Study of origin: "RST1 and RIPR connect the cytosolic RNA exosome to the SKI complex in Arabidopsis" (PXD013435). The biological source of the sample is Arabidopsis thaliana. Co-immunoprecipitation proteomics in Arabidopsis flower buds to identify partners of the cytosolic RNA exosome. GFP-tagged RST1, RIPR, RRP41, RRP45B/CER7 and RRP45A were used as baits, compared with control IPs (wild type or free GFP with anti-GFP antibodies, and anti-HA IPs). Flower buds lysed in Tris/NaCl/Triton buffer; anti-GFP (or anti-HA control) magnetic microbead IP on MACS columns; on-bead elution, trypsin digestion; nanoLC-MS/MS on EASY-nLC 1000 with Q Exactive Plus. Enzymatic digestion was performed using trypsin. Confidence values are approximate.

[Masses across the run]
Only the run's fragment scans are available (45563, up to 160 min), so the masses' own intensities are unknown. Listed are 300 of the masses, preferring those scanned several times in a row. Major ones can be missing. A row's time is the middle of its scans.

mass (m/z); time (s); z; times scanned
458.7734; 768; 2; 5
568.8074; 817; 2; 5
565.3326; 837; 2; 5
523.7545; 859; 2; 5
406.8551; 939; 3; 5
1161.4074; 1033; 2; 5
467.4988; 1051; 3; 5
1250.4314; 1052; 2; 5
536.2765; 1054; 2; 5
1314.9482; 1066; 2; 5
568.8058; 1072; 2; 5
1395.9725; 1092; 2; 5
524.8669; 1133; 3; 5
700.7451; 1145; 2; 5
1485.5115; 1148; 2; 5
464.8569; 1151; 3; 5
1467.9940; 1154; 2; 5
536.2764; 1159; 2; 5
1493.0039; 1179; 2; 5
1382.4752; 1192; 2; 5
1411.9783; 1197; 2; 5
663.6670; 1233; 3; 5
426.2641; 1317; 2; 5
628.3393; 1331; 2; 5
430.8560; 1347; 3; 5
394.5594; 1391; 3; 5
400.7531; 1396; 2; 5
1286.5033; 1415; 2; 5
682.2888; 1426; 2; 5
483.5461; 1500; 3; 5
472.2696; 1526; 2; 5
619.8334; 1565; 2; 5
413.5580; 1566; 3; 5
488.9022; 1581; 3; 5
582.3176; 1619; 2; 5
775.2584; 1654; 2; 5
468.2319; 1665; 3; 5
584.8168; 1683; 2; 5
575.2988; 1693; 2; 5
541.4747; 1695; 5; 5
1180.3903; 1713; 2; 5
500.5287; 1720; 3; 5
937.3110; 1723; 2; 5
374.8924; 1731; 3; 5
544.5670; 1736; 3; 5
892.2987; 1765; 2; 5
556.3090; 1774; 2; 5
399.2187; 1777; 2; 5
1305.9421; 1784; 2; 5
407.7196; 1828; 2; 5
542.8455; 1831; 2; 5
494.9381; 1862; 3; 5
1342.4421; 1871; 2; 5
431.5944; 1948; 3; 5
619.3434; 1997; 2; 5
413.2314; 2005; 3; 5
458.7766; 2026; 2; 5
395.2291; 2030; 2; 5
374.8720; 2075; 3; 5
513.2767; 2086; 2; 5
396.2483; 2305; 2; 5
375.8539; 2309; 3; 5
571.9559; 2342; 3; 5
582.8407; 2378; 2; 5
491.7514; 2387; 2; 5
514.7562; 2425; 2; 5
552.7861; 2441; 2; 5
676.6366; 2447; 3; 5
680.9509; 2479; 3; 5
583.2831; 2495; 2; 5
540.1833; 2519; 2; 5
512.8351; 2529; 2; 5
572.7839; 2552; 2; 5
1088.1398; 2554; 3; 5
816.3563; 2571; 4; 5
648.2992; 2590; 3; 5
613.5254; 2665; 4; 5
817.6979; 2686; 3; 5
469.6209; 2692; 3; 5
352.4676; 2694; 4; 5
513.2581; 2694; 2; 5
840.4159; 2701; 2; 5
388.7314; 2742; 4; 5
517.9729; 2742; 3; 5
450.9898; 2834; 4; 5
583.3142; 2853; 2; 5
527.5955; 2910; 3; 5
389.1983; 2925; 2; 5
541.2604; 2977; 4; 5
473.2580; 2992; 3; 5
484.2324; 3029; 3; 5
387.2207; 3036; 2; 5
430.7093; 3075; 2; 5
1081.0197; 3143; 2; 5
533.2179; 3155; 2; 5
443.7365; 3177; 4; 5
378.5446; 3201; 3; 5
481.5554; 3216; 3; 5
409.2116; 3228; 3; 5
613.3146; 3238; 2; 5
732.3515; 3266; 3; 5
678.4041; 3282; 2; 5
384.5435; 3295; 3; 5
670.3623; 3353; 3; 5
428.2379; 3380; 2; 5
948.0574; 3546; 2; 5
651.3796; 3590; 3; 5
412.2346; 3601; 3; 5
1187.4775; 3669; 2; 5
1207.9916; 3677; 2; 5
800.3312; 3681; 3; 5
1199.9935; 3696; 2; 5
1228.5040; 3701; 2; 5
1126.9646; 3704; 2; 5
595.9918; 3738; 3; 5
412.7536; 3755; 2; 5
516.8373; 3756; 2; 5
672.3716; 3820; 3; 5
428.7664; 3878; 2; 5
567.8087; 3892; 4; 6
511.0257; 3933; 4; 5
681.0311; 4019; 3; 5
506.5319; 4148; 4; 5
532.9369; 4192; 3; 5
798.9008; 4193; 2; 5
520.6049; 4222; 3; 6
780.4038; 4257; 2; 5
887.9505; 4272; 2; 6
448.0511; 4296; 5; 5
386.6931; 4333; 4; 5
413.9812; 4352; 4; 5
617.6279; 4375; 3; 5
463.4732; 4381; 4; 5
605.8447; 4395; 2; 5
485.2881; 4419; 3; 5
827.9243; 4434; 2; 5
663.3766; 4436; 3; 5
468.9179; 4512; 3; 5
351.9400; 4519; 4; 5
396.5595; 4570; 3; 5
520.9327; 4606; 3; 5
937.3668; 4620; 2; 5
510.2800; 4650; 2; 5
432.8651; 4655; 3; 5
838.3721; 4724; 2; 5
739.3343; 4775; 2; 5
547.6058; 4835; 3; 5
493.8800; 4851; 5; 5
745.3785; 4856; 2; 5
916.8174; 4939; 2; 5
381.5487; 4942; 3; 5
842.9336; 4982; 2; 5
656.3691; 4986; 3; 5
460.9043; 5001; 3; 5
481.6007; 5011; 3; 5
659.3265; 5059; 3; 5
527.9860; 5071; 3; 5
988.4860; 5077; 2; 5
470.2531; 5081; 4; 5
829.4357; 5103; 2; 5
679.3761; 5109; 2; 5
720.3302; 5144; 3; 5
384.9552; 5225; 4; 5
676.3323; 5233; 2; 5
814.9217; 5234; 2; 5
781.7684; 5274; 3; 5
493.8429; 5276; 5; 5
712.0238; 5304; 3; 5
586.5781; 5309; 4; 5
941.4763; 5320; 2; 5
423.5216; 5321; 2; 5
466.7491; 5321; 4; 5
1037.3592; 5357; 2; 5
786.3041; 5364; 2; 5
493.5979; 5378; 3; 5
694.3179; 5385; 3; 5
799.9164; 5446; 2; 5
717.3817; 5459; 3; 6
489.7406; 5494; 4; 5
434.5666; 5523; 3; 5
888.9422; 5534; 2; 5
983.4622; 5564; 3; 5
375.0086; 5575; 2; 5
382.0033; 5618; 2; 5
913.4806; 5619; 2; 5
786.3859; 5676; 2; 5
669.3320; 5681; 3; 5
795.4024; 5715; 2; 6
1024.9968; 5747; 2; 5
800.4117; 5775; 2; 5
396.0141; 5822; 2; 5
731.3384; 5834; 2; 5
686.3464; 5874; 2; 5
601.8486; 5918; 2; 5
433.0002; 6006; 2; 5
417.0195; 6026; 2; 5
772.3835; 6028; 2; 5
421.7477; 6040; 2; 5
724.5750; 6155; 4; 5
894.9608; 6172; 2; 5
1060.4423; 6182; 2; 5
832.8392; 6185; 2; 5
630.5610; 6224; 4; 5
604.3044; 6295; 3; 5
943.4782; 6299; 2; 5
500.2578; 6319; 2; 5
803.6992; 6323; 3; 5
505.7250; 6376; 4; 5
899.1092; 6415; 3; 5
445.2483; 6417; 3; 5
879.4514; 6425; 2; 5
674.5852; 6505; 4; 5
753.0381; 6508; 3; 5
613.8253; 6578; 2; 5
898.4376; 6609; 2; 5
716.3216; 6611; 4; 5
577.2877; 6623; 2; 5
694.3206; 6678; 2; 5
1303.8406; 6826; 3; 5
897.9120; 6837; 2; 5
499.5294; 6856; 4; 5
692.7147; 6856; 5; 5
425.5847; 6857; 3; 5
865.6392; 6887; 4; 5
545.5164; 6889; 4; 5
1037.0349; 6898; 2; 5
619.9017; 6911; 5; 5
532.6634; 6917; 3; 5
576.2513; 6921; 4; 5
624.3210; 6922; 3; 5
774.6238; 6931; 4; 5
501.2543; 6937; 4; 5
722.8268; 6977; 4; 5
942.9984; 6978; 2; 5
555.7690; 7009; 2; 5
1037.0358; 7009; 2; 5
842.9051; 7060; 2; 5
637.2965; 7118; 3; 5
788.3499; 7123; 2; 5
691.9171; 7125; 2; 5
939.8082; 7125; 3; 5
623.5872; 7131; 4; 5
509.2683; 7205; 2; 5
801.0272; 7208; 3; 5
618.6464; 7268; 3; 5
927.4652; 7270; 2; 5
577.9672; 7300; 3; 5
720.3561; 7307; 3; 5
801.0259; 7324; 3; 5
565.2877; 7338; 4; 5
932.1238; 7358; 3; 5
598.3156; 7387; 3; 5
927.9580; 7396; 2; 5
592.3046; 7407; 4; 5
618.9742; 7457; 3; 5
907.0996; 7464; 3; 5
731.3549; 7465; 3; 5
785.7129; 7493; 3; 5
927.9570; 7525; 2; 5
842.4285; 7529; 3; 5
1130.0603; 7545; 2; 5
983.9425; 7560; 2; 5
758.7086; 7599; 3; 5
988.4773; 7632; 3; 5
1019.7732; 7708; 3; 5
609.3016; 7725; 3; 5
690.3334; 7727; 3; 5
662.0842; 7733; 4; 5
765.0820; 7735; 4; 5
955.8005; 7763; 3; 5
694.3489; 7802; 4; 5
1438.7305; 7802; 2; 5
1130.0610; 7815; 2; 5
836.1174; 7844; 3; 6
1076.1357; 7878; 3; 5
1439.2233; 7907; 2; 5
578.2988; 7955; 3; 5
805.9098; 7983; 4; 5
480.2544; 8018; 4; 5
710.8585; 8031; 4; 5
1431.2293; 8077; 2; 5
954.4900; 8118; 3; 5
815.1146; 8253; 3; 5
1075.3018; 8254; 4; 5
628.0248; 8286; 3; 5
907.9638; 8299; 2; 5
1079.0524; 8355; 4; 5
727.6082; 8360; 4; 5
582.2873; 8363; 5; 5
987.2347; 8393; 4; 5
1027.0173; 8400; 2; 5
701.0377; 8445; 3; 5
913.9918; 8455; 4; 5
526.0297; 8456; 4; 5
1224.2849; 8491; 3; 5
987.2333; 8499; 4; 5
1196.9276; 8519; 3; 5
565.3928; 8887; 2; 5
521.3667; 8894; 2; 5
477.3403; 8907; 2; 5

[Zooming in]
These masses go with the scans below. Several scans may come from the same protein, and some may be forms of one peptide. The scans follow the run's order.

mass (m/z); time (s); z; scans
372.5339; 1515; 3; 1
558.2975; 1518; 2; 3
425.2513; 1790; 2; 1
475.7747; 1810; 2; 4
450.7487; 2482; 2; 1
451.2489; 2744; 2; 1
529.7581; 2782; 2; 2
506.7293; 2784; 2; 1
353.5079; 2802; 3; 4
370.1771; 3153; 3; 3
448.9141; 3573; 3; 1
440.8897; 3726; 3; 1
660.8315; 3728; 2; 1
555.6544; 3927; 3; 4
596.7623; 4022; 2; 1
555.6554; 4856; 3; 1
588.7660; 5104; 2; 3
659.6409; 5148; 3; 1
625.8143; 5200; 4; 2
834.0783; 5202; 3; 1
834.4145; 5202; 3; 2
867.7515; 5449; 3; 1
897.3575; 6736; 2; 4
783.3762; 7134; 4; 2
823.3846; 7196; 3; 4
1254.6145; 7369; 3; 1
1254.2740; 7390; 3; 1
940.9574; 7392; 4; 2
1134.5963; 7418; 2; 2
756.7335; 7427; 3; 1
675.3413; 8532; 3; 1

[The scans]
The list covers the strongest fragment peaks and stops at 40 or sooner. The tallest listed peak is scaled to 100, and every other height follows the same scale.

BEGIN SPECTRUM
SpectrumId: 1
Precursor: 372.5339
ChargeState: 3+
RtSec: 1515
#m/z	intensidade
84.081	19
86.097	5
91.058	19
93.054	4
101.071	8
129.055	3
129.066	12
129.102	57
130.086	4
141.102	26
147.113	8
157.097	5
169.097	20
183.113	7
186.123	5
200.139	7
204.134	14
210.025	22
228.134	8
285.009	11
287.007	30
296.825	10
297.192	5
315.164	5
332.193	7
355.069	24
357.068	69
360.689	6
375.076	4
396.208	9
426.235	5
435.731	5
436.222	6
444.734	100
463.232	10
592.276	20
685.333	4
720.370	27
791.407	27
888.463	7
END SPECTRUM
Fragment matches: 84.081 [immonium K-NH3], 101.071 [a2], 129.066 [b2], 129.102 [y1-H2O], 130.086 [y1-NH3], 141.102 [int PA-CO], 147.113 [y1], 157.097 [int GV], 169.097 [int PA], 186.123 [y2-H2O], 200.139 [a3], 204.134 [y2], 228.134 [b3], 296.825 [y8^3], 297.192 [int PAK], 315.164 [y3-NH3], 332.193 [y3], 360.689 [y6^2], 396.208 [y7^2], 426.235 [int PAKE], 435.731 [y8-H2O^2], 436.222 [y8-NH3^2], 444.734 [y8^2], 463.232 [y4], 592.276 [y5], 685.333 [int PAKEMQ], 720.370 [y6], 791.407 [y7], 888.463 [y8]
Possible sequences:
1) AGVPAKEMQGK (confidence 99%)
From: V-type proton ATPase subunit a3 (VHA-a3, Q8W4S4)

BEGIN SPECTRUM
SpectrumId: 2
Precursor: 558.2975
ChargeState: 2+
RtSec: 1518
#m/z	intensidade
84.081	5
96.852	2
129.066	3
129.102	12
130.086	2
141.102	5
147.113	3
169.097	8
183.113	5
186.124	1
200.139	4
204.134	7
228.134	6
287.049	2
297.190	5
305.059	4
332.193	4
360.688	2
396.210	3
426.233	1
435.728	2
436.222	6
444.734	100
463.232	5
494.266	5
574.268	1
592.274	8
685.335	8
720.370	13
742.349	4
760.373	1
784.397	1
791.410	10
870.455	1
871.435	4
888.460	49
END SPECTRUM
Same neutral mass as scan 1, in a different charge state and at about the same time. The peaks in common include that scan's y4, y5, y6, y6^2, y7, y7^2, y8 and y8^2.
Fragment matches: 84.081 [immonium K-NH3], 129.066 [b2], 129.102 [y1-H2O], 130.086 [y1-NH3], 141.102 [int PA-CO], 147.113 [y1], 169.097 [int PA], 186.124 [y2-H2O], 200.139 [a3], 204.134 [y2], 228.134 [b3], 297.190 [int PAK], 332.193 [y3], 360.688 [y6^2], 396.210 [y7^2], 426.233 [int PAKE], 435.728 [y8-H2O^2], 436.222 [y8-NH3^2], 444.734 [y8^2], 463.232 [y4], 494.266 [y9^2], 574.268 [y5-H2O], 592.274 [y5], 685.335 [int PAKEMQ], 720.370 [y6], 784.397 [b8], 791.410 [y7], 870.455 [y8-H2O], 871.435 [y8-NH3], 888.460 [y8]
Possible sequences:
1) AGVPAKEMQGK (confidence 99%)
From: V-type proton ATPase subunit a3 (VHA-a3, Q8W4S4)

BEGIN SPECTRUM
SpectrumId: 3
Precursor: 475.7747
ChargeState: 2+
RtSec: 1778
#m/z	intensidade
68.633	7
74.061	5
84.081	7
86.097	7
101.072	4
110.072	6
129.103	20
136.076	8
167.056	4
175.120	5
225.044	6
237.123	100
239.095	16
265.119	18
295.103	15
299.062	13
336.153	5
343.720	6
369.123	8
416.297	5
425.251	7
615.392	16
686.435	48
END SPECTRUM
Fragment matches: 74.061 [a1], 84.081 [immonium K-NH3], 86.097 [immonium L/I], 101.072 [immonium Q], 136.076 [immonium Y], 175.120 [y1], 237.123 [a2], 265.119 [b2], 336.153 [b3], 343.720 [y6^2], 416.297 [y3], 425.251 [y7^2], 615.392 [y5], 686.435 [y6]
Possible sequences:
1) TYAAQIKR (confidence 99%)
From: V-type proton ATPase subunit a3 (VHA-a3, Q8W4S4) (or a close relative)

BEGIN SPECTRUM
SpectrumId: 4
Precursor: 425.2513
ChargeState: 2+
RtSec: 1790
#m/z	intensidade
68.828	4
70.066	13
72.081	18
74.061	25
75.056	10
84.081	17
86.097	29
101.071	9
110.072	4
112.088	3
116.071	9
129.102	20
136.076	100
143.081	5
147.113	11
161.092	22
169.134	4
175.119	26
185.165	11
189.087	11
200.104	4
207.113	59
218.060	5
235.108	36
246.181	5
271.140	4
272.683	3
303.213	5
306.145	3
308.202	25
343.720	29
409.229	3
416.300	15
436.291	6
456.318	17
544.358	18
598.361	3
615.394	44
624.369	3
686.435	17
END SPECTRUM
Against scan 3, this peptide measures about 101.05 Da lighter. The peaks in common include scan 3's y1, y3, y5, y6 and y6^2. Shifted by that mass: scan 3's b3 to 235.108 (b2 here).
Fragment matches: 84.081 [immonium K-NH3], 86.097 [immonium L/I], 101.071 [immonium Q], 112.088 [immonium R-NH3], 136.076 [immonium Y], 143.081 [int AA], 175.119 [y1], 200.104 [int AQ], 207.113 [a2], 235.108 [b2], 271.140 [int AAQ], 272.683 [y4^2], 303.213 [y2], 306.145 [b3], 308.202 [y5^2], 343.720 [y6^2], 416.300 [y3], 544.358 [y4], 598.361 [y5-NH3], 615.394 [y5], 686.435 [y6]
Possible sequences:
1) YAAQIKR (confidence 99%)
From: V-type proton ATPase subunit a3 (VHA-a3, Q8W4S4) (or a close relative)

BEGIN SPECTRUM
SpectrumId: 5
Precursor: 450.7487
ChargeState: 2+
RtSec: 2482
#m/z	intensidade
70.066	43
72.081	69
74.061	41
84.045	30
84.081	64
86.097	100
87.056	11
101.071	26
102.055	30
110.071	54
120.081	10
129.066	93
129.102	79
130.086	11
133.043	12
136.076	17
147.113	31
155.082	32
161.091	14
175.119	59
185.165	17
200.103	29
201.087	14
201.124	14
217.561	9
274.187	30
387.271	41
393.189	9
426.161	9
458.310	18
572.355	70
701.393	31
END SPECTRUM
Fragment matches: 72.081 [immonium V], 84.045 [immonium E-H2O], 86.097 [immonium L/I], 87.056 [immonium N], 101.071 [a2], 102.055 [immonium E], 129.066 [b2], 175.119 [y1], 200.103 [b3], 201.087 [int AE], 274.187 [y2], 387.271 [y3], 426.161 [b5-NH3], 458.310 [y4], 572.355 [y5], 701.393 [y6]
Possible sequences:
1) AGAENALVR (confidence 99%)
From: Cellulose synthase A catalytic subunit 8 [UDP-forming] (CESA8, Q8LPK5)

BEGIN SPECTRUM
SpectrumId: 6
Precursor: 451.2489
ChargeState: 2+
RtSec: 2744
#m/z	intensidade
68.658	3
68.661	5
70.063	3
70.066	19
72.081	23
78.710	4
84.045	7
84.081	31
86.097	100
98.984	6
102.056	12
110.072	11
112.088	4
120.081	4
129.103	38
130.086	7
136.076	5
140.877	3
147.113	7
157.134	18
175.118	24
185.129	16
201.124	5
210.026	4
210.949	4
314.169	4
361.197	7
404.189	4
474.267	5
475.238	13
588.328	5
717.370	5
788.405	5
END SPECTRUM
Fragment matches: 84.045 [immonium E-H2O], 86.097 [immonium L/I], 102.056 [immonium E], 110.072 [immonium H], 112.088 [immonium R-NH3], 136.076 [immonium Y], 157.134 [a2], 175.118 [y1], 185.129 [b2], 314.169 [b3], 475.238 [y3], 588.328 [y4], 717.370 [y5], 788.405 [y6]
Possible sequences:
1) LAELYHR (confidence 98%)
From: Protein KINESIN LIGHT CHAIN-RELATED 1 (KLCR1, O81629)

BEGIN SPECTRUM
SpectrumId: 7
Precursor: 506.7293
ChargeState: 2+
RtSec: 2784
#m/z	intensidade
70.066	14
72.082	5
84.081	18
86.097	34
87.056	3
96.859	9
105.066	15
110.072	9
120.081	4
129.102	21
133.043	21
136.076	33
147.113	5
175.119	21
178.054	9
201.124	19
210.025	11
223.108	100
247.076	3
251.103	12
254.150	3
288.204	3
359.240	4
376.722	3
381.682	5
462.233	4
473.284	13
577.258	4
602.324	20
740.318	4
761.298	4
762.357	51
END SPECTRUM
Fragment matches: 86.097 [immonium L/I], 87.056 [immonium N], 133.043 [immonium C(cam)], 136.076 [immonium Y], 175.119 [y1], 223.108 [a2], 251.103 [b2], 288.204 [y2], 359.240 [y3], 381.682 [y6^2], 473.284 [y4], 602.324 [y5], 762.357 [y6]
Possible sequences:
1) SYC(+57.02)ENALR (confidence 99%)
From: Protein KINESIN LIGHT CHAIN-RELATED 1 (KLCR1, O81629) (or a close relative)

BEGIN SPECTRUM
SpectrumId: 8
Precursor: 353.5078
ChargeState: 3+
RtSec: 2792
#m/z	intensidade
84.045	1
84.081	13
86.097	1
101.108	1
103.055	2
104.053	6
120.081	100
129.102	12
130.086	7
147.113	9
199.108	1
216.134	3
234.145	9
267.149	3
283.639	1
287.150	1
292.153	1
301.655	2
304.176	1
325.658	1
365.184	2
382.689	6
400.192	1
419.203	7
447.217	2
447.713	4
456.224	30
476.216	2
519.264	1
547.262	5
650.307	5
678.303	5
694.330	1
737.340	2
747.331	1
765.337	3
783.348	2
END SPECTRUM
Fragment matches: 84.045 [immonium Q-NH3], 84.081 [immonium K-NH3], 101.108 [immonium K], 104.053 [immonium M], 120.081 [immonium F], 129.102 [y1-H2O], 130.086 [y1-NH3], 147.113 [y1], 216.134 [y2-H2O], 234.145 [y2], 267.149 [a2], 283.639 [b4^2], 304.176 [int FR], 365.184 [y3], 382.689 [y6^2], 400.192 [int RDQ], 419.203 [int FRD], 447.217 [y7-H2O^2], 447.713 [y7-NH3^2], 456.224 [y7^2], 476.216 [y4-NH3], 547.262 [int FRDQ], 694.330 [b5]
Possible sequences:
1) FFRDQMSK (confidence 99%)
From: V-type proton ATPase subunit a3 (VHA-a3, Q8W4S4)

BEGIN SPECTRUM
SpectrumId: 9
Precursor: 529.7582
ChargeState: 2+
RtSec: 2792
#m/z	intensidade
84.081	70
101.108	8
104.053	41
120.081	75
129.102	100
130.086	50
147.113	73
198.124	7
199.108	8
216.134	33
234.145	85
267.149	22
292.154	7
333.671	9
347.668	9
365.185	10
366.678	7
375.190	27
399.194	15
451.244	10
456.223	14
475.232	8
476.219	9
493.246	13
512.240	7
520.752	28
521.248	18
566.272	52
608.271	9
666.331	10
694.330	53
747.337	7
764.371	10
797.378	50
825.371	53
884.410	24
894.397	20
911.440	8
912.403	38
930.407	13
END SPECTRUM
Same neutral mass as scan 8, in a different charge state and at about the same time. The peaks in common include that scan's b5, y1, y2, y3 and y7^2.
Fragment matches: 84.081 [immonium K-NH3], 101.108 [immonium K], 104.053 [immonium M], 120.081 [immonium F], 129.102 [y1-H2O], 130.086 [y1-NH3], 147.113 [y1], 216.134 [y2-H2O], 234.145 [y2], 267.149 [a2], 347.668 [b5^2], 365.185 [y3], 451.244 [b3], 456.223 [y7^2], 475.232 [y4-H2O], 476.219 [y4-NH3], 493.246 [y4], 520.752 [parent-H2O^2], 521.248 [parent-NH3^2], 566.272 [b4], 608.271 [y5], 666.331 [a5], 694.330 [b5], 764.371 [y6], 797.378 [a6], 825.371 [b6], 884.410 [a7], 894.397 [b7-H2O], 911.440 [y7], 912.403 [b7]
Possible sequences:
1) FFRDQMSK (confidence 99%)
From: V-type proton ATPase subunit a3 (VHA-a3, Q8W4S4)

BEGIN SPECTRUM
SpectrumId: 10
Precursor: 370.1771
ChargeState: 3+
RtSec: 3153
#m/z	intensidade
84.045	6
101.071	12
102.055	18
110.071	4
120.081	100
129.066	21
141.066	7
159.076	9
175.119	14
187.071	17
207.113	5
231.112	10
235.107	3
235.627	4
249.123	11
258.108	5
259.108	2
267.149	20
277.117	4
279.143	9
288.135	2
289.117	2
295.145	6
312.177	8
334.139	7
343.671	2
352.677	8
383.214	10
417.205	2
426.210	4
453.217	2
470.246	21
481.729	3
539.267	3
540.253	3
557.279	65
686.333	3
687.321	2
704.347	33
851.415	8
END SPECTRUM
Fragment matches: 84.045 [immonium E-H2O], 101.071 [a2], 102.055 [immonium E], 110.071 [immonium H], 120.081 [immonium F], 129.066 [b2], 141.066 [int SA-H2O], 159.076 [int SA], 175.119 [y1], 187.071 [int GE], 207.113 [int FS-CO], 235.107 [int FS], 235.627 [y4^2], 249.123 [int EF-CO], 258.108 [b3], 259.108 [int EF-H2O], 267.149 [int FF-CO], 277.117 [int EF], 279.143 [y5^2], 295.145 [int FF], 312.177 [y2], 334.139 [int GEF], 343.671 [y6-H2O^2], 352.677 [y6^2], 383.214 [y3], 417.205 [y7-H2O^2], 426.210 [y7^2], 453.217 [y4-NH3], 470.246 [y4], 481.729 [y8-H2O^2], 539.267 [y5-H2O], 540.253 [y5-NH3], 557.279 [y5], 686.333 [y6-H2O], 687.321 [y6-NH3], 704.347 [y6], 851.415 [y7]
Possible sequences:
1) AGEFFSSAHR (confidence 99%)
From: V-type proton ATPase subunit a3 (VHA-a3, Q8W4S4)

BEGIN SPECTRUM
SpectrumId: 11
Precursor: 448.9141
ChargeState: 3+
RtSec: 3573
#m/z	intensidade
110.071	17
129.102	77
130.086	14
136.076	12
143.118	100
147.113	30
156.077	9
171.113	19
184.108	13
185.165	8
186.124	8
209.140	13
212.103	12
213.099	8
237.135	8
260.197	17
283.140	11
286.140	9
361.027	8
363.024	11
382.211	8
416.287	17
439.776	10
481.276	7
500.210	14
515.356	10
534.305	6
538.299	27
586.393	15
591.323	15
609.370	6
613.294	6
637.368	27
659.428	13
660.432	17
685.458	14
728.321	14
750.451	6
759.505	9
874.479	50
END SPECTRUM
Fragment matches: 136.076 [immonium Y], 143.118 [a2], 171.113 [b2], 286.140 [b3], 534.305 [y4], 591.323 [y5], 874.479 [y8]
Possible sequences:
1) GIDGKPSVGPVYR (confidence 90%)
From: Long chain acyl-CoA synthetase 1 (LACS1, O22898)

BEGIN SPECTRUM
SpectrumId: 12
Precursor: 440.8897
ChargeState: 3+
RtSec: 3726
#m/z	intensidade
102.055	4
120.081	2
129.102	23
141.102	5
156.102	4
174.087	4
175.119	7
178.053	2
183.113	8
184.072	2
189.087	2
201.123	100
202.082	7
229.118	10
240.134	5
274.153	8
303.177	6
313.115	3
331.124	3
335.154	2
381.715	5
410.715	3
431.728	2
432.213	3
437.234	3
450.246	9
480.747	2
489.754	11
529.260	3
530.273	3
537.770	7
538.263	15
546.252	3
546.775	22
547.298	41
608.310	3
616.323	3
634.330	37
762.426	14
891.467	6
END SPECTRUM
Fragment matches: 102.055 [immonium E], 120.081 [immonium F], 174.087 [int NS-CO], 175.119 [y1], 184.072 [int NS-H2O], 201.123 [a2], 202.082 [int NS], 229.118 [b2], 274.153 [y4^2], 303.177 [y2], 313.115 [int NSE-H2O], 331.124 [int NSE], 381.715 [y6^2], 437.234 [y7-H2O^2], 450.246 [y3], 480.747 [y8-H2O^2], 489.754 [y8^2], 530.273 [y4-NH3], 537.770 [y9-H2O^2], 538.263 [y9-NH3^2], 546.775 [y9^2], 547.298 [y4], 616.323 [y5-H2O], 634.330 [y5], 762.426 [y6], 891.467 [y7]
Possible sequences:
1) DLNSEKSPFQR (confidence 99%)
From: V-type proton ATPase subunit a3 (VHA-a3, Q8W4S4) (or a close relative)

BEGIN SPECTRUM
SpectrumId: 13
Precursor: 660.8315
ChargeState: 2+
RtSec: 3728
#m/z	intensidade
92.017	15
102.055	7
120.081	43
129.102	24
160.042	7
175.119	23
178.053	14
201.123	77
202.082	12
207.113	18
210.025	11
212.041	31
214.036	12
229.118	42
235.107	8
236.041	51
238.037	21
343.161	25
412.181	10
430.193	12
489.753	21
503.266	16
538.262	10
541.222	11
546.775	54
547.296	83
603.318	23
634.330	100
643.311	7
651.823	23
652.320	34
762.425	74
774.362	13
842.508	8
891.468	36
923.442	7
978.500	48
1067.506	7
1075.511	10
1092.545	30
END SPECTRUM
The same neutral mass as scan 12, at another charge and at about the same time. Recurring here: that scan's b2, y1, y4, y5, y6, y7, y8^2 and y9^2.
Fragment matches: 102.055 [immonium E], 120.081 [immonium F], 175.119 [y1], 201.123 [a2], 202.082 [int NS], 229.118 [b2], 343.161 [b3], 412.181 [b4-H2O], 430.193 [b4], 489.753 [y8^2], 538.262 [y9-NH3^2], 541.222 [b5-H2O], 546.775 [y9^2], 547.296 [y4], 603.318 [y10^2], 634.330 [y5], 651.823 [parent-H2O^2], 652.320 [parent-NH3^2], 762.425 [y6], 774.362 [b7], 891.468 [y7], 978.500 [y8], 1075.511 [y9-NH3], 1092.545 [y9]
Possible sequences:
1) DLNSEKSPFQR (confidence 99%)
From: V-type proton ATPase subunit a3 (VHA-a3, Q8W4S4) (or a close relative)

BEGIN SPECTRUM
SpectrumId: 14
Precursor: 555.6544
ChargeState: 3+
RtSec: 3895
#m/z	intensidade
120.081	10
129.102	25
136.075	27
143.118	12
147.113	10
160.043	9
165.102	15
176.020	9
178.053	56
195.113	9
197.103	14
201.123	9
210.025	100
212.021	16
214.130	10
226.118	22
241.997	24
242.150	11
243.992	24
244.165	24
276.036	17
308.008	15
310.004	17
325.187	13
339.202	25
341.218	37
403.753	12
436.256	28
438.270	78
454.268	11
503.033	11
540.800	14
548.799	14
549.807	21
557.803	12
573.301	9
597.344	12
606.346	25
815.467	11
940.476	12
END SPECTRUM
Fragment matches: 129.102 [y1-H2O], 136.075 [immonium Y], 147.113 [y1], 197.103 [b2-NH3], 214.130 [b2], 244.165 [y2], 341.218 [y3], 438.270 [y4], 548.799 [b10-H2O^2], 557.803 [b10^2], 815.467 [y7]
Possible sequences:
1) GRPKAP(+15.99)QVYTIPPPK (confidence 35%)
2) GRP(+15.99)KAPQVYTIPPPK (confidence 35%)

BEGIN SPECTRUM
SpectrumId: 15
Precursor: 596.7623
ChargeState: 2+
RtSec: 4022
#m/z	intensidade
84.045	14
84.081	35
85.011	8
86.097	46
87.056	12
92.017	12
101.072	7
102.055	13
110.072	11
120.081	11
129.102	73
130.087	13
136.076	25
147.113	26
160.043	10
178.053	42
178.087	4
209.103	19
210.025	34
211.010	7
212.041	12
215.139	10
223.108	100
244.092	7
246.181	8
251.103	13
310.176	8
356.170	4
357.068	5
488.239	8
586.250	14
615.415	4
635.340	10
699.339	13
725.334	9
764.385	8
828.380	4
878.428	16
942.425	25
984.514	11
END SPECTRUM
Fragment matches: 84.045 [immonium E-H2O], 84.081 [immonium K-NH3], 86.097 [immonium L/I], 87.056 [immonium N], 102.055 [immonium E], 129.102 [y1-H2O], 130.087 [y1-NH3], 136.076 [immonium Y], 147.113 [y1], 223.108 [a2], 244.092 [int NE], 251.103 [b2], 310.176 [y2], 586.250 [y4], 635.340 [y5-CH4SO], 699.339 [y5], 764.385 [y6-CH4SO], 828.380 [y6], 878.428 [y7-CH4SO], 942.425 [y7]
Possible sequences:
1) SYNELM(+15.99)EYK (confidence 99%)
From: V-type proton ATPase subunit a3 (VHA-a3, Q8W4S4)

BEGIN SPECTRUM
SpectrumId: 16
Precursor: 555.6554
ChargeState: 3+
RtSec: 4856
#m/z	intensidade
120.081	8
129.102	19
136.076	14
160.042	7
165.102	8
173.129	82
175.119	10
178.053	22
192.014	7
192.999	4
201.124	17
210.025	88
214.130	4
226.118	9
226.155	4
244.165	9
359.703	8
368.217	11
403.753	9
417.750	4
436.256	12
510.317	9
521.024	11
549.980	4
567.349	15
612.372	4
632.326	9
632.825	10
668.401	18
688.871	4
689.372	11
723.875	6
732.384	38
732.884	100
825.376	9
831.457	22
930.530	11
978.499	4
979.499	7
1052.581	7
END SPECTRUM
Fragment matches: 129.102 [y1-H2O], 136.076 [immonium Y], 214.130 [b2], 226.155 [y2-H2O], 244.165 [y2], 359.703 [b7-NH3^2], 368.217 [b7^2], 417.750 [b8^2], 436.256 [y4-H2O], 510.317 [b5], 549.980 [parent-NH3^3], 567.349 [y5], 668.401 [y6], 831.457 [y7], 930.530 [y8]
Possible sequences:
1) GRPKAPQVYTIP(+15.99)PPK (confidence 35%)
2) GRPKAPQVYTIPP(+15.99)PK (confidence 35%)

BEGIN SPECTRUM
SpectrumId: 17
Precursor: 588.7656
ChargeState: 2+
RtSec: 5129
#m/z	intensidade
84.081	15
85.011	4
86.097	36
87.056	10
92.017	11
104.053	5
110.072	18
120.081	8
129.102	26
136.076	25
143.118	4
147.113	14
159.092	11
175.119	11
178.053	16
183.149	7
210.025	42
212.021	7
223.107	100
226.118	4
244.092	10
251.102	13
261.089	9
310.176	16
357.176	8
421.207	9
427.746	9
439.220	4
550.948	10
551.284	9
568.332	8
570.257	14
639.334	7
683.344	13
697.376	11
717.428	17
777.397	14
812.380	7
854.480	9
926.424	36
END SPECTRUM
Against scan 15, the neutral mass is about 15.99 Da lighter. Shared peaks include that scan's b2, y1 and y2. Moved by the same mass: that scan's y4 to 570.257, y5 to 683.344, y6 to 812.380, y7 to 926.424.
Fragment matches: 84.081 [immonium K-NH3], 86.097 [immonium L/I], 87.056 [immonium N], 104.053 [immonium M], 129.102 [y1-H2O], 136.076 [immonium Y], 147.113 [y1], 223.107 [a2], 244.092 [int NE], 251.102 [b2], 261.089 [int ME], 310.176 [y2], 357.176 [int NEL], 421.207 [y3-H2O], 439.220 [y3], 570.257 [y4], 683.344 [y5], 812.380 [y6], 926.424 [y7]
Possible sequences:
1) SYNELMEYK (confidence 99%)
From: V-type proton ATPase subunit a3 (VHA-a3, Q8W4S4)

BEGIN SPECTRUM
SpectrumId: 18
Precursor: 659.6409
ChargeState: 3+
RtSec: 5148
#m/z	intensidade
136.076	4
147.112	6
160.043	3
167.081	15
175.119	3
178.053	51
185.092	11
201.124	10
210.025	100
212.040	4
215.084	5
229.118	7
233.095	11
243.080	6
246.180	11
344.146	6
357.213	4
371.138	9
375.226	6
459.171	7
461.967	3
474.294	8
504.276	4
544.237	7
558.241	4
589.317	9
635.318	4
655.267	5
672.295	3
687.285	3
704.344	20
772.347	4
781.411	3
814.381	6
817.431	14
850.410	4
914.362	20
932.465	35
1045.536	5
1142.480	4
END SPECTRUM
Fragment matches: 147.112 [y1], 233.095 [a2], 243.080 [b2-H2O], 246.180 [y2], 344.146 [int DID], 357.213 [y3-H2O], 371.138 [b3-H2O], 375.226 [y3], 459.171 [int DLDD], 474.294 [y4], 589.317 [y5], 704.344 [y6], 817.431 [y7], 850.410 [y15-NH3^2], 914.362 [b8-H2O], 932.465 [y8], 1045.536 [y9], 1142.480 [b10-H2O]
Possible sequences:
1) EMQGKENDIDLDDVEVK (confidence 99%)
From: V-type proton ATPase subunit a3 (VHA-a3, Q8W4S4)

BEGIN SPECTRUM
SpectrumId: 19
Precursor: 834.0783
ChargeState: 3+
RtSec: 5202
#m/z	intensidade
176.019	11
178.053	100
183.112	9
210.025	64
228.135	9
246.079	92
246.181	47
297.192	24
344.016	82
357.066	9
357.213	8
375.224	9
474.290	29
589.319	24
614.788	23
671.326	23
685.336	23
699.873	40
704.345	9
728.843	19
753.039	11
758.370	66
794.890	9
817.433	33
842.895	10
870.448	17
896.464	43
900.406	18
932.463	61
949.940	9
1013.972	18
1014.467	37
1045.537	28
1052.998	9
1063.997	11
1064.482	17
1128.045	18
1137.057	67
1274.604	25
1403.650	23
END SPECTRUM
Against scan 18, the neutral mass is about 523.31 Da heavier. Recurring here: scan 18's y2, y3, y4, y5, y6, y7, y8 and y9.
Fragment matches: 228.135 [b3], 246.181 [y2], 297.192 [int PAK], 357.213 [y3-H2O], 375.224 [y3], 474.290 [y4], 589.319 [y5], 685.336 [int PAKEMQ], 704.345 [y6], 758.370 [y20^3], 794.890 [y14^2], 817.433 [y7], 932.463 [y8], 1013.972 [b19^2], 1014.467 [b19^2 M+1], 1045.537 [y9], 1052.998 [y18^2], 1128.045 [b21^2], 1137.057 [y20^2], 1274.604 [y11], 1403.650 [y12]
Possible sequences:
1) AGVPAKEMQGKENDIDLDDVEVK (confidence 98%)
From: V-type proton ATPase subunit a3 (VHA-a3, Q8W4S4)

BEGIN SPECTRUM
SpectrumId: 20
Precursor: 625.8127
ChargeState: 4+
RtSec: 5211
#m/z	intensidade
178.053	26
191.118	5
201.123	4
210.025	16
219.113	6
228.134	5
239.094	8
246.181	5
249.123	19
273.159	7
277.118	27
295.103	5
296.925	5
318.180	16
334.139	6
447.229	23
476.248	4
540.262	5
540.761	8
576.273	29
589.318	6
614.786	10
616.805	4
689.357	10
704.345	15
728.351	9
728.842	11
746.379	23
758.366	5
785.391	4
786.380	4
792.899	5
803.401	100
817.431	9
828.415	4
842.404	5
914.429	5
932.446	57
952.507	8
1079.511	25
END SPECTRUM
Same neutral mass as scan 19, in a different charge state and at about the same time. The peaks in common include that scan's b3, y2, y5, y6, y7 and y20^3.
Fragment matches: 228.134 [b3], 246.181 [y2], 318.180 [b7-H2O^2], 589.318 [y5], 704.345 [y6], 728.351 [b14^2], 758.366 [y20^3], 786.380 [y14-NH3^2], 817.431 [y7], 842.404 [b16^2], 1079.511 [y19-H2O^2]
Possible sequences:
1) AGVPAKEMQGKENDIDLDDVEVK (confidence 90%)
From: V-type proton ATPase subunit a3 (VHA-a3, Q8W4S4)

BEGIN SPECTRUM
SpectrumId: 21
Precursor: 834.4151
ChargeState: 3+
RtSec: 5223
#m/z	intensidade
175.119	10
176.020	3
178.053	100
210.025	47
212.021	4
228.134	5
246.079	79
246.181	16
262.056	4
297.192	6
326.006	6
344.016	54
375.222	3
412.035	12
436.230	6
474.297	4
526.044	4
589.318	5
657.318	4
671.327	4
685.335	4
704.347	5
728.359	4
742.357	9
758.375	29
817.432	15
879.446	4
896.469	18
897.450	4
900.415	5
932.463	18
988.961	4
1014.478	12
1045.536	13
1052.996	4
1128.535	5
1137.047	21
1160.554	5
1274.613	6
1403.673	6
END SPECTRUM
Fragment matches: 228.134 [b3], 246.181 [y2], 297.192 [int PAK], 375.222 [y3], 474.297 [y4], 589.318 [y5], 685.335 [int PAKEMQ], 704.347 [y6], 728.359 [b14^2], 758.375 [y20^3], 817.432 [y7], 932.463 [y8], 988.961 [y17^2], 1045.536 [y9], 1052.996 [y18^2], 1128.535 [y20-NH3^2], 1137.047 [y20^2], 1160.554 [y10], 1274.613 [y11], 1403.673 [y12]
Possible sequences:
1) AGVPAKEMQGKENDIDLDDVEVK with an M+1 precursor (confidence 99%)
From: V-type proton ATPase subunit a3 (VHA-a3, Q8W4S4)

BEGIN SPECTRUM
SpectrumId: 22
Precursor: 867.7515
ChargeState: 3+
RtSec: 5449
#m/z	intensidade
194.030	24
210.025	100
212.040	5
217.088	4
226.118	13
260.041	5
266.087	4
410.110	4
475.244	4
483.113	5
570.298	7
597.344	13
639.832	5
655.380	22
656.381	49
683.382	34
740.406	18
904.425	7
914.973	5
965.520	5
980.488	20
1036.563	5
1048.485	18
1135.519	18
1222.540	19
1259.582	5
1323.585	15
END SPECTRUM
Fragment matches: 475.244 [y3], 570.298 [b5], 639.832 [b12^2], 683.382 [b6], 740.406 [b7], 904.425 [y7], 965.520 [b9], 1036.563 [b10], 1048.485 [y9], 1135.519 [y10], 1222.540 [y11], 1323.585 [y12]
Possible sequences:
1) ARDNLLGPQANQTSSGSSNIDNWR (confidence 90%)
From: Tetraspanin-20 (TOM2AH1, Q9SVU4)

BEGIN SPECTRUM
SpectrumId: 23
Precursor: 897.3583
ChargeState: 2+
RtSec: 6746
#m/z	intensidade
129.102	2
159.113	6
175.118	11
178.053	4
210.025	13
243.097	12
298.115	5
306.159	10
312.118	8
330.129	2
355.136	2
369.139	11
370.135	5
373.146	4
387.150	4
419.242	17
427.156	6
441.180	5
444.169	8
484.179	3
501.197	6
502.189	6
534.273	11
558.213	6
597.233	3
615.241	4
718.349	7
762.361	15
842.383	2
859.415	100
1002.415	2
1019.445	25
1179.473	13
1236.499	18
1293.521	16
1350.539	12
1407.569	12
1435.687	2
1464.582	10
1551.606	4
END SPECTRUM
Fragment matches: 175.118 [y1], 243.097 [b2], 306.159 [y2], 312.118 [b3-H2O], 330.129 [b3], 369.139 [b4-H2O], 387.150 [b4], 419.242 [y3], 441.180 [int PPMD], 444.169 [b5], 501.197 [b6], 534.273 [y4], 558.213 [b7], 615.241 [b8], 762.361 [y6], 842.383 [y7-NH3], 859.415 [y7], 1002.415 [y8-NH3], 1019.445 [y8], 1179.473 [y9], 1236.499 [y10], 1293.521 [y11], 1350.539 [y12], 1407.569 [y13], 1464.582 [y14], 1551.606 [y15]
Possible sequences:
1) (+42.01)-AESGGGGGC(+57.02)C(+57.02)PPMDLMR (confidence 99%)
From: V-type proton ATPase subunit a3 (VHA-a3, Q8W4S4)

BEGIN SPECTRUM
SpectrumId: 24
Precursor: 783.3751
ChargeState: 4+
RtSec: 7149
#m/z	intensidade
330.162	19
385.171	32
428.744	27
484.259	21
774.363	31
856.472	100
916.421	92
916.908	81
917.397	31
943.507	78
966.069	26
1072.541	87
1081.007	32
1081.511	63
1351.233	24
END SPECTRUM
Fragment matches: 428.744 [y7^2], 856.472 [y7], 943.507 [y8], 1072.541 [y9]
Possible sequences:
1) SAADQQRETESQQAGEDLLESPLLQEEK with an M+1 precursor (confidence 45%)
From: V-type proton ATPase subunit a3 (VHA-a3, Q8W4S4), if the peptide is right

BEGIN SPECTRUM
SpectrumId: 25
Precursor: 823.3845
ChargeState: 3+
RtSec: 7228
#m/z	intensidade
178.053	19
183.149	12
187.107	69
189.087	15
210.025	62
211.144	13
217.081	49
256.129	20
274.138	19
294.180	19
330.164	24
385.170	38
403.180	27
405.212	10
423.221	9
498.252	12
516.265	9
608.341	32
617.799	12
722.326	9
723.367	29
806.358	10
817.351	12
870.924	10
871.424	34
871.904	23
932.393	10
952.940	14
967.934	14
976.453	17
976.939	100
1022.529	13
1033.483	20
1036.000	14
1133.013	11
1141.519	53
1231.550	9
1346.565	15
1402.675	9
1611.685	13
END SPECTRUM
Fragment matches: none
Possible sequences: no confident match

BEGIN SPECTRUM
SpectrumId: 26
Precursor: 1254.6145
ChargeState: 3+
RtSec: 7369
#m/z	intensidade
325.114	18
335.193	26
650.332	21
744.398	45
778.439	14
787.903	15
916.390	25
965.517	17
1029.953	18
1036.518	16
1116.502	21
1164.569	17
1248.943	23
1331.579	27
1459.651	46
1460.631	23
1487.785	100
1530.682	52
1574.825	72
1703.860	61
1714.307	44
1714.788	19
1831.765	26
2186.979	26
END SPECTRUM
Fragment matches: 335.193 [y3], 650.332 [y6], 744.398 [y13^2], 778.439 [y7], 787.903 [y14^2], 916.390 [b17^2], 965.517 [y17^2], 1036.518 [y9], 1116.502 [b10], 1164.569 [y10], 1331.579 [b12], 1459.651 [b13], 1487.785 [y13], 1530.682 [b14], 1574.825 [y14], 1703.860 [y15], 1831.765 [b17], 2186.979 [b20]
Possible sequences:
1) SAADQQRETESQQAGEDLLESPLLQEEKSIDSTK with an M+1 precursor (confidence 90%)
From: V-type proton ATPase subunit a3 (VHA-a3, Q8W4S4)

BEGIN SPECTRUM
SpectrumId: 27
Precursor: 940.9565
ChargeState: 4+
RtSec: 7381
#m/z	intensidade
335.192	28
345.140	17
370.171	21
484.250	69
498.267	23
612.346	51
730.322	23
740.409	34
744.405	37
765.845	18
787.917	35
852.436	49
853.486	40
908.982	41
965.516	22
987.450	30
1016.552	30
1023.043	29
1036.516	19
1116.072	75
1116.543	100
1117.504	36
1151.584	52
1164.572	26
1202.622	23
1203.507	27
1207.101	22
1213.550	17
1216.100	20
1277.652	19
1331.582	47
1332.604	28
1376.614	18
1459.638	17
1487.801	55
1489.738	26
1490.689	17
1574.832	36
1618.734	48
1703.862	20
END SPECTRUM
Fragment matches: 335.192 [y3], 345.140 [b4], 370.171 [b7-H2O^2], 730.322 [b13^2], 744.405 [y13^2], 765.845 [b14^2], 787.917 [y14^2], 852.436 [y15^2], 908.982 [y16^2], 965.516 [y17^2], 987.450 [b9], 1023.043 [y18^2], 1036.516 [y9], 1116.072 [y20^2], 1151.584 [y21^2], 1164.572 [y10], 1203.507 [b11], 1207.101 [y22-NH3^2], 1277.652 [y11], 1331.582 [b12], 1459.638 [b13], 1487.801 [y13], 1574.832 [y14], 1703.862 [y15]
Possible sequences:
1) SAADQQRETESQQAGEDLLESPLLQEEKSIDSTK (confidence 90%)
From: V-type proton ATPase subunit a3 (VHA-a3, Q8W4S4)

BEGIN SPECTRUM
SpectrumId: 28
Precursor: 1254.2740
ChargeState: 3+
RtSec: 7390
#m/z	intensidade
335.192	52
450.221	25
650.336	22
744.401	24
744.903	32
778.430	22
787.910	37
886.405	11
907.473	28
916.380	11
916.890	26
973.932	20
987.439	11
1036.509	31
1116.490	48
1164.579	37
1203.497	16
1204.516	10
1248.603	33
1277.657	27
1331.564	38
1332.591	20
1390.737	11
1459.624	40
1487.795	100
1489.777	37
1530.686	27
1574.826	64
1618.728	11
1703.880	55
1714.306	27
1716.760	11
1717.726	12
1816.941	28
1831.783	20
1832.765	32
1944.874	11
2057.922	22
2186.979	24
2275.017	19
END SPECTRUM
The same neutral mass as scan 27, in a different charge state and at about the same time. The peaks in common include scan 27's y9, y10, y11, y13, y13^2, y14, y14^2 and y15.
Fragment matches: 335.192 [y3], 450.221 [y4], 650.336 [y6], 744.401 [y13^2], 744.903 [y13^2 M+1], 778.430 [y7], 787.910 [y14^2], 886.405 [b8], 907.473 [y8], 916.380 [b17^2], 987.439 [b9], 1036.509 [y9], 1116.490 [b10], 1164.579 [y10], 1248.603 [parent-NH3^3], 1277.657 [y11], 1331.564 [b12], 1390.737 [y12], 1459.624 [b13], 1487.795 [y13], 1530.686 [b14], 1574.826 [y14], 1703.880 [y15], 1716.760 [b16], 1816.941 [y16], 1831.783 [b17], 1944.874 [b18], 2057.922 [b19], 2186.979 [b20]
Possible sequences:
1) SAADQQRETESQQAGEDLLESPLLQEEKSIDSTK (confidence 99%)
From: V-type proton ATPase subunit a3 (VHA-a3, Q8W4S4)

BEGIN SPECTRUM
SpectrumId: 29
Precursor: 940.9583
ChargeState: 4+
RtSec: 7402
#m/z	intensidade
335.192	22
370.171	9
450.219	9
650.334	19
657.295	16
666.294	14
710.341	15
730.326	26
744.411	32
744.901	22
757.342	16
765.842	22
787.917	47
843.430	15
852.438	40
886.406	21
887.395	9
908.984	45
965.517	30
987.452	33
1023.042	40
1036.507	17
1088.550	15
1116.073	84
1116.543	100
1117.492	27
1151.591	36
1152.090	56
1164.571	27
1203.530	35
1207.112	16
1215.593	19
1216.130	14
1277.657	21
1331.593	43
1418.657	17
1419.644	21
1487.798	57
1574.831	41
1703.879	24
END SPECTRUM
Same neutral mass as scan 28, in a different charge state and at about the same time. The peaks in common include scan 28's y9, y10, y11, y13, y13^2, y14, y14^2 and y15.
Fragment matches: 335.192 [y3], 370.171 [b7-H2O^2], 450.219 [y4], 650.334 [y6], 657.295 [b12-H2O^2], 666.294 [b12^2], 730.326 [b13^2], 744.411 [y13^2], 757.342 [b14-NH3^2], 765.842 [b14^2], 787.917 [y14^2], 843.430 [y15-H2O^2], 852.438 [y15^2], 886.406 [b8], 908.984 [y16^2], 965.517 [y17^2], 987.452 [b9], 1023.042 [y18^2], 1036.507 [y9], 1116.073 [y20^2], 1151.591 [y21^2], 1152.090 [y21^2 M+1], 1164.571 [y10], 1203.530 [b11], 1207.112 [y22-NH3^2], 1277.657 [y11], 1331.593 [b12], 1418.657 [b26-H2O^2], 1487.798 [y13], 1574.831 [y14], 1703.879 [y15]
Possible sequences:
1) SAADQQRETESQQAGEDLLESPLLQEEKSIDSTK (confidence 99%)
From: V-type proton ATPase subunit a3 (VHA-a3, Q8W4S4)

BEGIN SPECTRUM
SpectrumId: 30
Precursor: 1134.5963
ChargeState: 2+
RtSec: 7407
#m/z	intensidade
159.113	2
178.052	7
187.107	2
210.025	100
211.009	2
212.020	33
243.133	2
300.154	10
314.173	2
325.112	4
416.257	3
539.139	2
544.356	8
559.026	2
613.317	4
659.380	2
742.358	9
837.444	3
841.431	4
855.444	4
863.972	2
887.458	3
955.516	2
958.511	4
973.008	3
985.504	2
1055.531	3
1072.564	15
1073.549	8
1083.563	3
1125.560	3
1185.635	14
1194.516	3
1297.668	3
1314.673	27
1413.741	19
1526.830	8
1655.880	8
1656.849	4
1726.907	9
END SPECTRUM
Fragment matches: 243.133 [int EL], 300.154 [b3], 314.173 [int LEA], 416.257 [y3], 544.356 [y4], 613.317 [b6], 659.380 [y5], 742.358 [b7], 837.444 [b8-H2O], 855.444 [b8], 863.972 [y15^2], 887.458 [y7], 958.511 [y8], 1055.531 [y9-NH3], 1072.564 [y9], 1083.563 [b10], 1185.635 [y10], 1297.668 [y11-NH3], 1314.673 [y11], 1413.741 [y12], 1526.830 [y13], 1655.880 [y14], 1726.907 [y15]
Possible sequences:
1) LGELEAELVEINANNDKLQR (confidence 99%)
From: V-type proton ATPase subunit a3 (VHA-a3, Q8W4S4)

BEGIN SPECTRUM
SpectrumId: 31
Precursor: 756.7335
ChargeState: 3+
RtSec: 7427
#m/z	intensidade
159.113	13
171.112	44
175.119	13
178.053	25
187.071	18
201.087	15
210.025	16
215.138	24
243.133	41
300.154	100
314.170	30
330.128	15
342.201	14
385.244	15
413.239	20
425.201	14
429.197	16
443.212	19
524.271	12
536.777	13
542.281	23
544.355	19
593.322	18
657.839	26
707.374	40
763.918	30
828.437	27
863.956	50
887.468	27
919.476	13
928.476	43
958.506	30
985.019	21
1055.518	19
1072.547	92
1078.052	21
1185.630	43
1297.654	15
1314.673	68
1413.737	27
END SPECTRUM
Same neutral mass as scan 30, in a different charge state and at about the same time. Recurring here: scan 30's y4, y7, y8, y9, y10, y11, y12 and y15^2.
Fragment matches: 171.112 [b2], 175.119 [y1], 187.071 [int GE], 201.087 [int EA], 215.138 [int EL-CO], 243.133 [int EL], 300.154 [b3], 314.170 [int LEA], 330.128 [int EAE], 342.201 [int ELV], 385.244 [a4], 413.239 [b4], 429.197 [int GELE], 443.212 [int ELEA], 524.271 [b5-H2O], 536.777 [y9^2], 542.281 [b5], 544.355 [y4], 593.322 [y10^2], 657.839 [y11^2], 707.374 [y12^2], 763.918 [y13^2], 828.437 [y14^2], 863.956 [y15^2], 887.468 [y7], 919.476 [y16-H2O^2], 928.476 [y16^2], 958.506 [y8], 985.019 [y17^2], 1055.518 [y9-NH3], 1072.547 [y9], 1078.052 [y19^2], 1185.630 [y10], 1297.654 [y11-NH3], 1314.673 [y11], 1413.737 [y12]
Possible sequences:
1) LGELEAELVEINANNDKLQR (confidence 99%)
From: V-type proton ATPase subunit a3 (VHA-a3, Q8W4S4)

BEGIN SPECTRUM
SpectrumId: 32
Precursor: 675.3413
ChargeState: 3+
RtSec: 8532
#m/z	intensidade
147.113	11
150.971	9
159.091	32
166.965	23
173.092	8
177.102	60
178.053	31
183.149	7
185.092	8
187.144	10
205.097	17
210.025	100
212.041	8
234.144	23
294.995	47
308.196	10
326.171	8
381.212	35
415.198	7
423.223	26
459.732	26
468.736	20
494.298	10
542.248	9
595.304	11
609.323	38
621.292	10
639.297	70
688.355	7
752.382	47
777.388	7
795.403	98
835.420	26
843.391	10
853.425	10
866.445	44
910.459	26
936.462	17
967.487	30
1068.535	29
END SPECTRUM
Fragment matches: 147.113 [y1], 159.091 [immonium W], 173.092 [int TA], 177.102 [a2], 205.097 [b2], 234.144 [y2], 308.196 [int PPI], 326.171 [int PID], 381.212 [y3], 415.198 [int WDI], 423.223 [int PPID], 494.298 [y4], 542.248 [int PIDSE], 609.323 [y5], 639.297 [int PPIDSE], 777.388 [y6-H2O], 795.403 [y6], 843.391 [b8], 853.425 [y15-NH3^2], 866.445 [y7], 910.459 [y16^2], 967.487 [y8], 1068.535 [y9]
Possible sequences:
1) GFPPIDSEITTAWDIFSK (confidence 99%)
From: Long chain acyl-CoA synthetase 1 (LACS1, O22898)

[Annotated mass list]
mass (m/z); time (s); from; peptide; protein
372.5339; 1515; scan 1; AGVPAKEMQGK; VHA-a3
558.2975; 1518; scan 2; AGVPAKEMQGK; VHA-a3
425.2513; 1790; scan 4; YAAQIKR; VHA-a3 (or a close relative)
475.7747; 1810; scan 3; TYAAQIKR; VHA-a3 (or a close relative)
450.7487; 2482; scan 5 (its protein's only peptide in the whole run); AGAENALVR; CESA8 (rests on one peptide)
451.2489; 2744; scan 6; LAELYHR; KLCR1
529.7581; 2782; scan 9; FFRDQMSK; VHA-a3
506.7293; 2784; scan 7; SYC(+57.02)ENALR; KLCR1 (or a close relative)
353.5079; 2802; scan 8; FFRDQMSK; VHA-a3
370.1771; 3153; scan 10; AGEFFSSAHR; VHA-a3
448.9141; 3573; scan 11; GIDGKPSVGPVYR; LACS1
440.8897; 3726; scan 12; DLNSEKSPFQR; VHA-a3 (or a close relative)
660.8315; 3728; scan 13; DLNSEKSPFQR; VHA-a3 (or a close relative)
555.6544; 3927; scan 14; GRPKAP(+15.99)QVYTIPPPK (only a guess); -
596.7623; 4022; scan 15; SYNELM(+15.99)EYK; VHA-a3
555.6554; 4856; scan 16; GRPKAPQVYTIP(+15.99)PPK (only a guess); -
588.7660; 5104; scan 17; SYNELMEYK; VHA-a3
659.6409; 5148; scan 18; EMQGKENDIDLDDVEVK; VHA-a3
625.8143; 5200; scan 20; AGVPAKEMQGKENDIDLDDVEVK; VHA-a3
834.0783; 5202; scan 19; AGVPAKEMQGKENDIDLDDVEVK; VHA-a3
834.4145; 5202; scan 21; AGVPAKEMQGKENDIDLDDVEVK with an M+1 precursor; VHA-a3
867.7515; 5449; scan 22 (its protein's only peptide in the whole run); ARDNLLGPQANQTSSGSSNIDNWR; TOM2AH1 (rests on one peptide)
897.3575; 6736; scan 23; (+42.01)-AESGGGGGC(+57.02)C(+57.02)PPMDLMR; VHA-a3
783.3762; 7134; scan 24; SAADQQRETESQQAGEDLLESPLLQEEK with an M+1 precursor (only a guess); VHA-a3, if the peptide is right
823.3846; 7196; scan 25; unlabelled; -
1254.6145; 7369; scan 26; SAADQQRETESQQAGEDLLESPLLQEEKSIDSTK with an M+1 precursor; VHA-a3
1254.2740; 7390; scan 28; SAADQQRETESQQAGEDLLESPLLQEEKSIDSTK; VHA-a3
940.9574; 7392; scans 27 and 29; SAADQQRETESQQAGEDLLESPLLQEEKSIDSTK; VHA-a3
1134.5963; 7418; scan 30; LGELEAELVEINANNDKLQR; VHA-a3
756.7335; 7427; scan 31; LGELEAELVEINANNDKLQR; VHA-a3
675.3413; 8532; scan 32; GFPPIDSEITTAWDIFSK; LACS1

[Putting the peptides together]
- Scans 1, 2, 3, 4, 8, 9, 10, 12, 13, 15, 17, 18, 19, 20, 21, 23, 26, 27, 28, 29, 30 and 31: 12 peptides of V-type proton ATPase subunit a3 (VHA-a3, Q8W4S4). These scans cover residues 2-18, 51-69, 79-138 and 144-187 of its 821 residues. 3 of the peptides could also come from a close relative. Scan 24 may belong here too.
- Scans 6 and 7: 2 peptides of Protein KINESIN LIGHT CHAIN-RELATED 1 (KLCR1, O81629). These scans cover residues 355-361 and 370-377 of its 609 residues. 1 of the peptides could also come from a close relative.
- Scans 11 and 32: 2 peptides of Long chain acyl-CoA synthetase 1 (LACS1, O22898). These scans cover residues 14-26 and 33-50 of its 660 residues.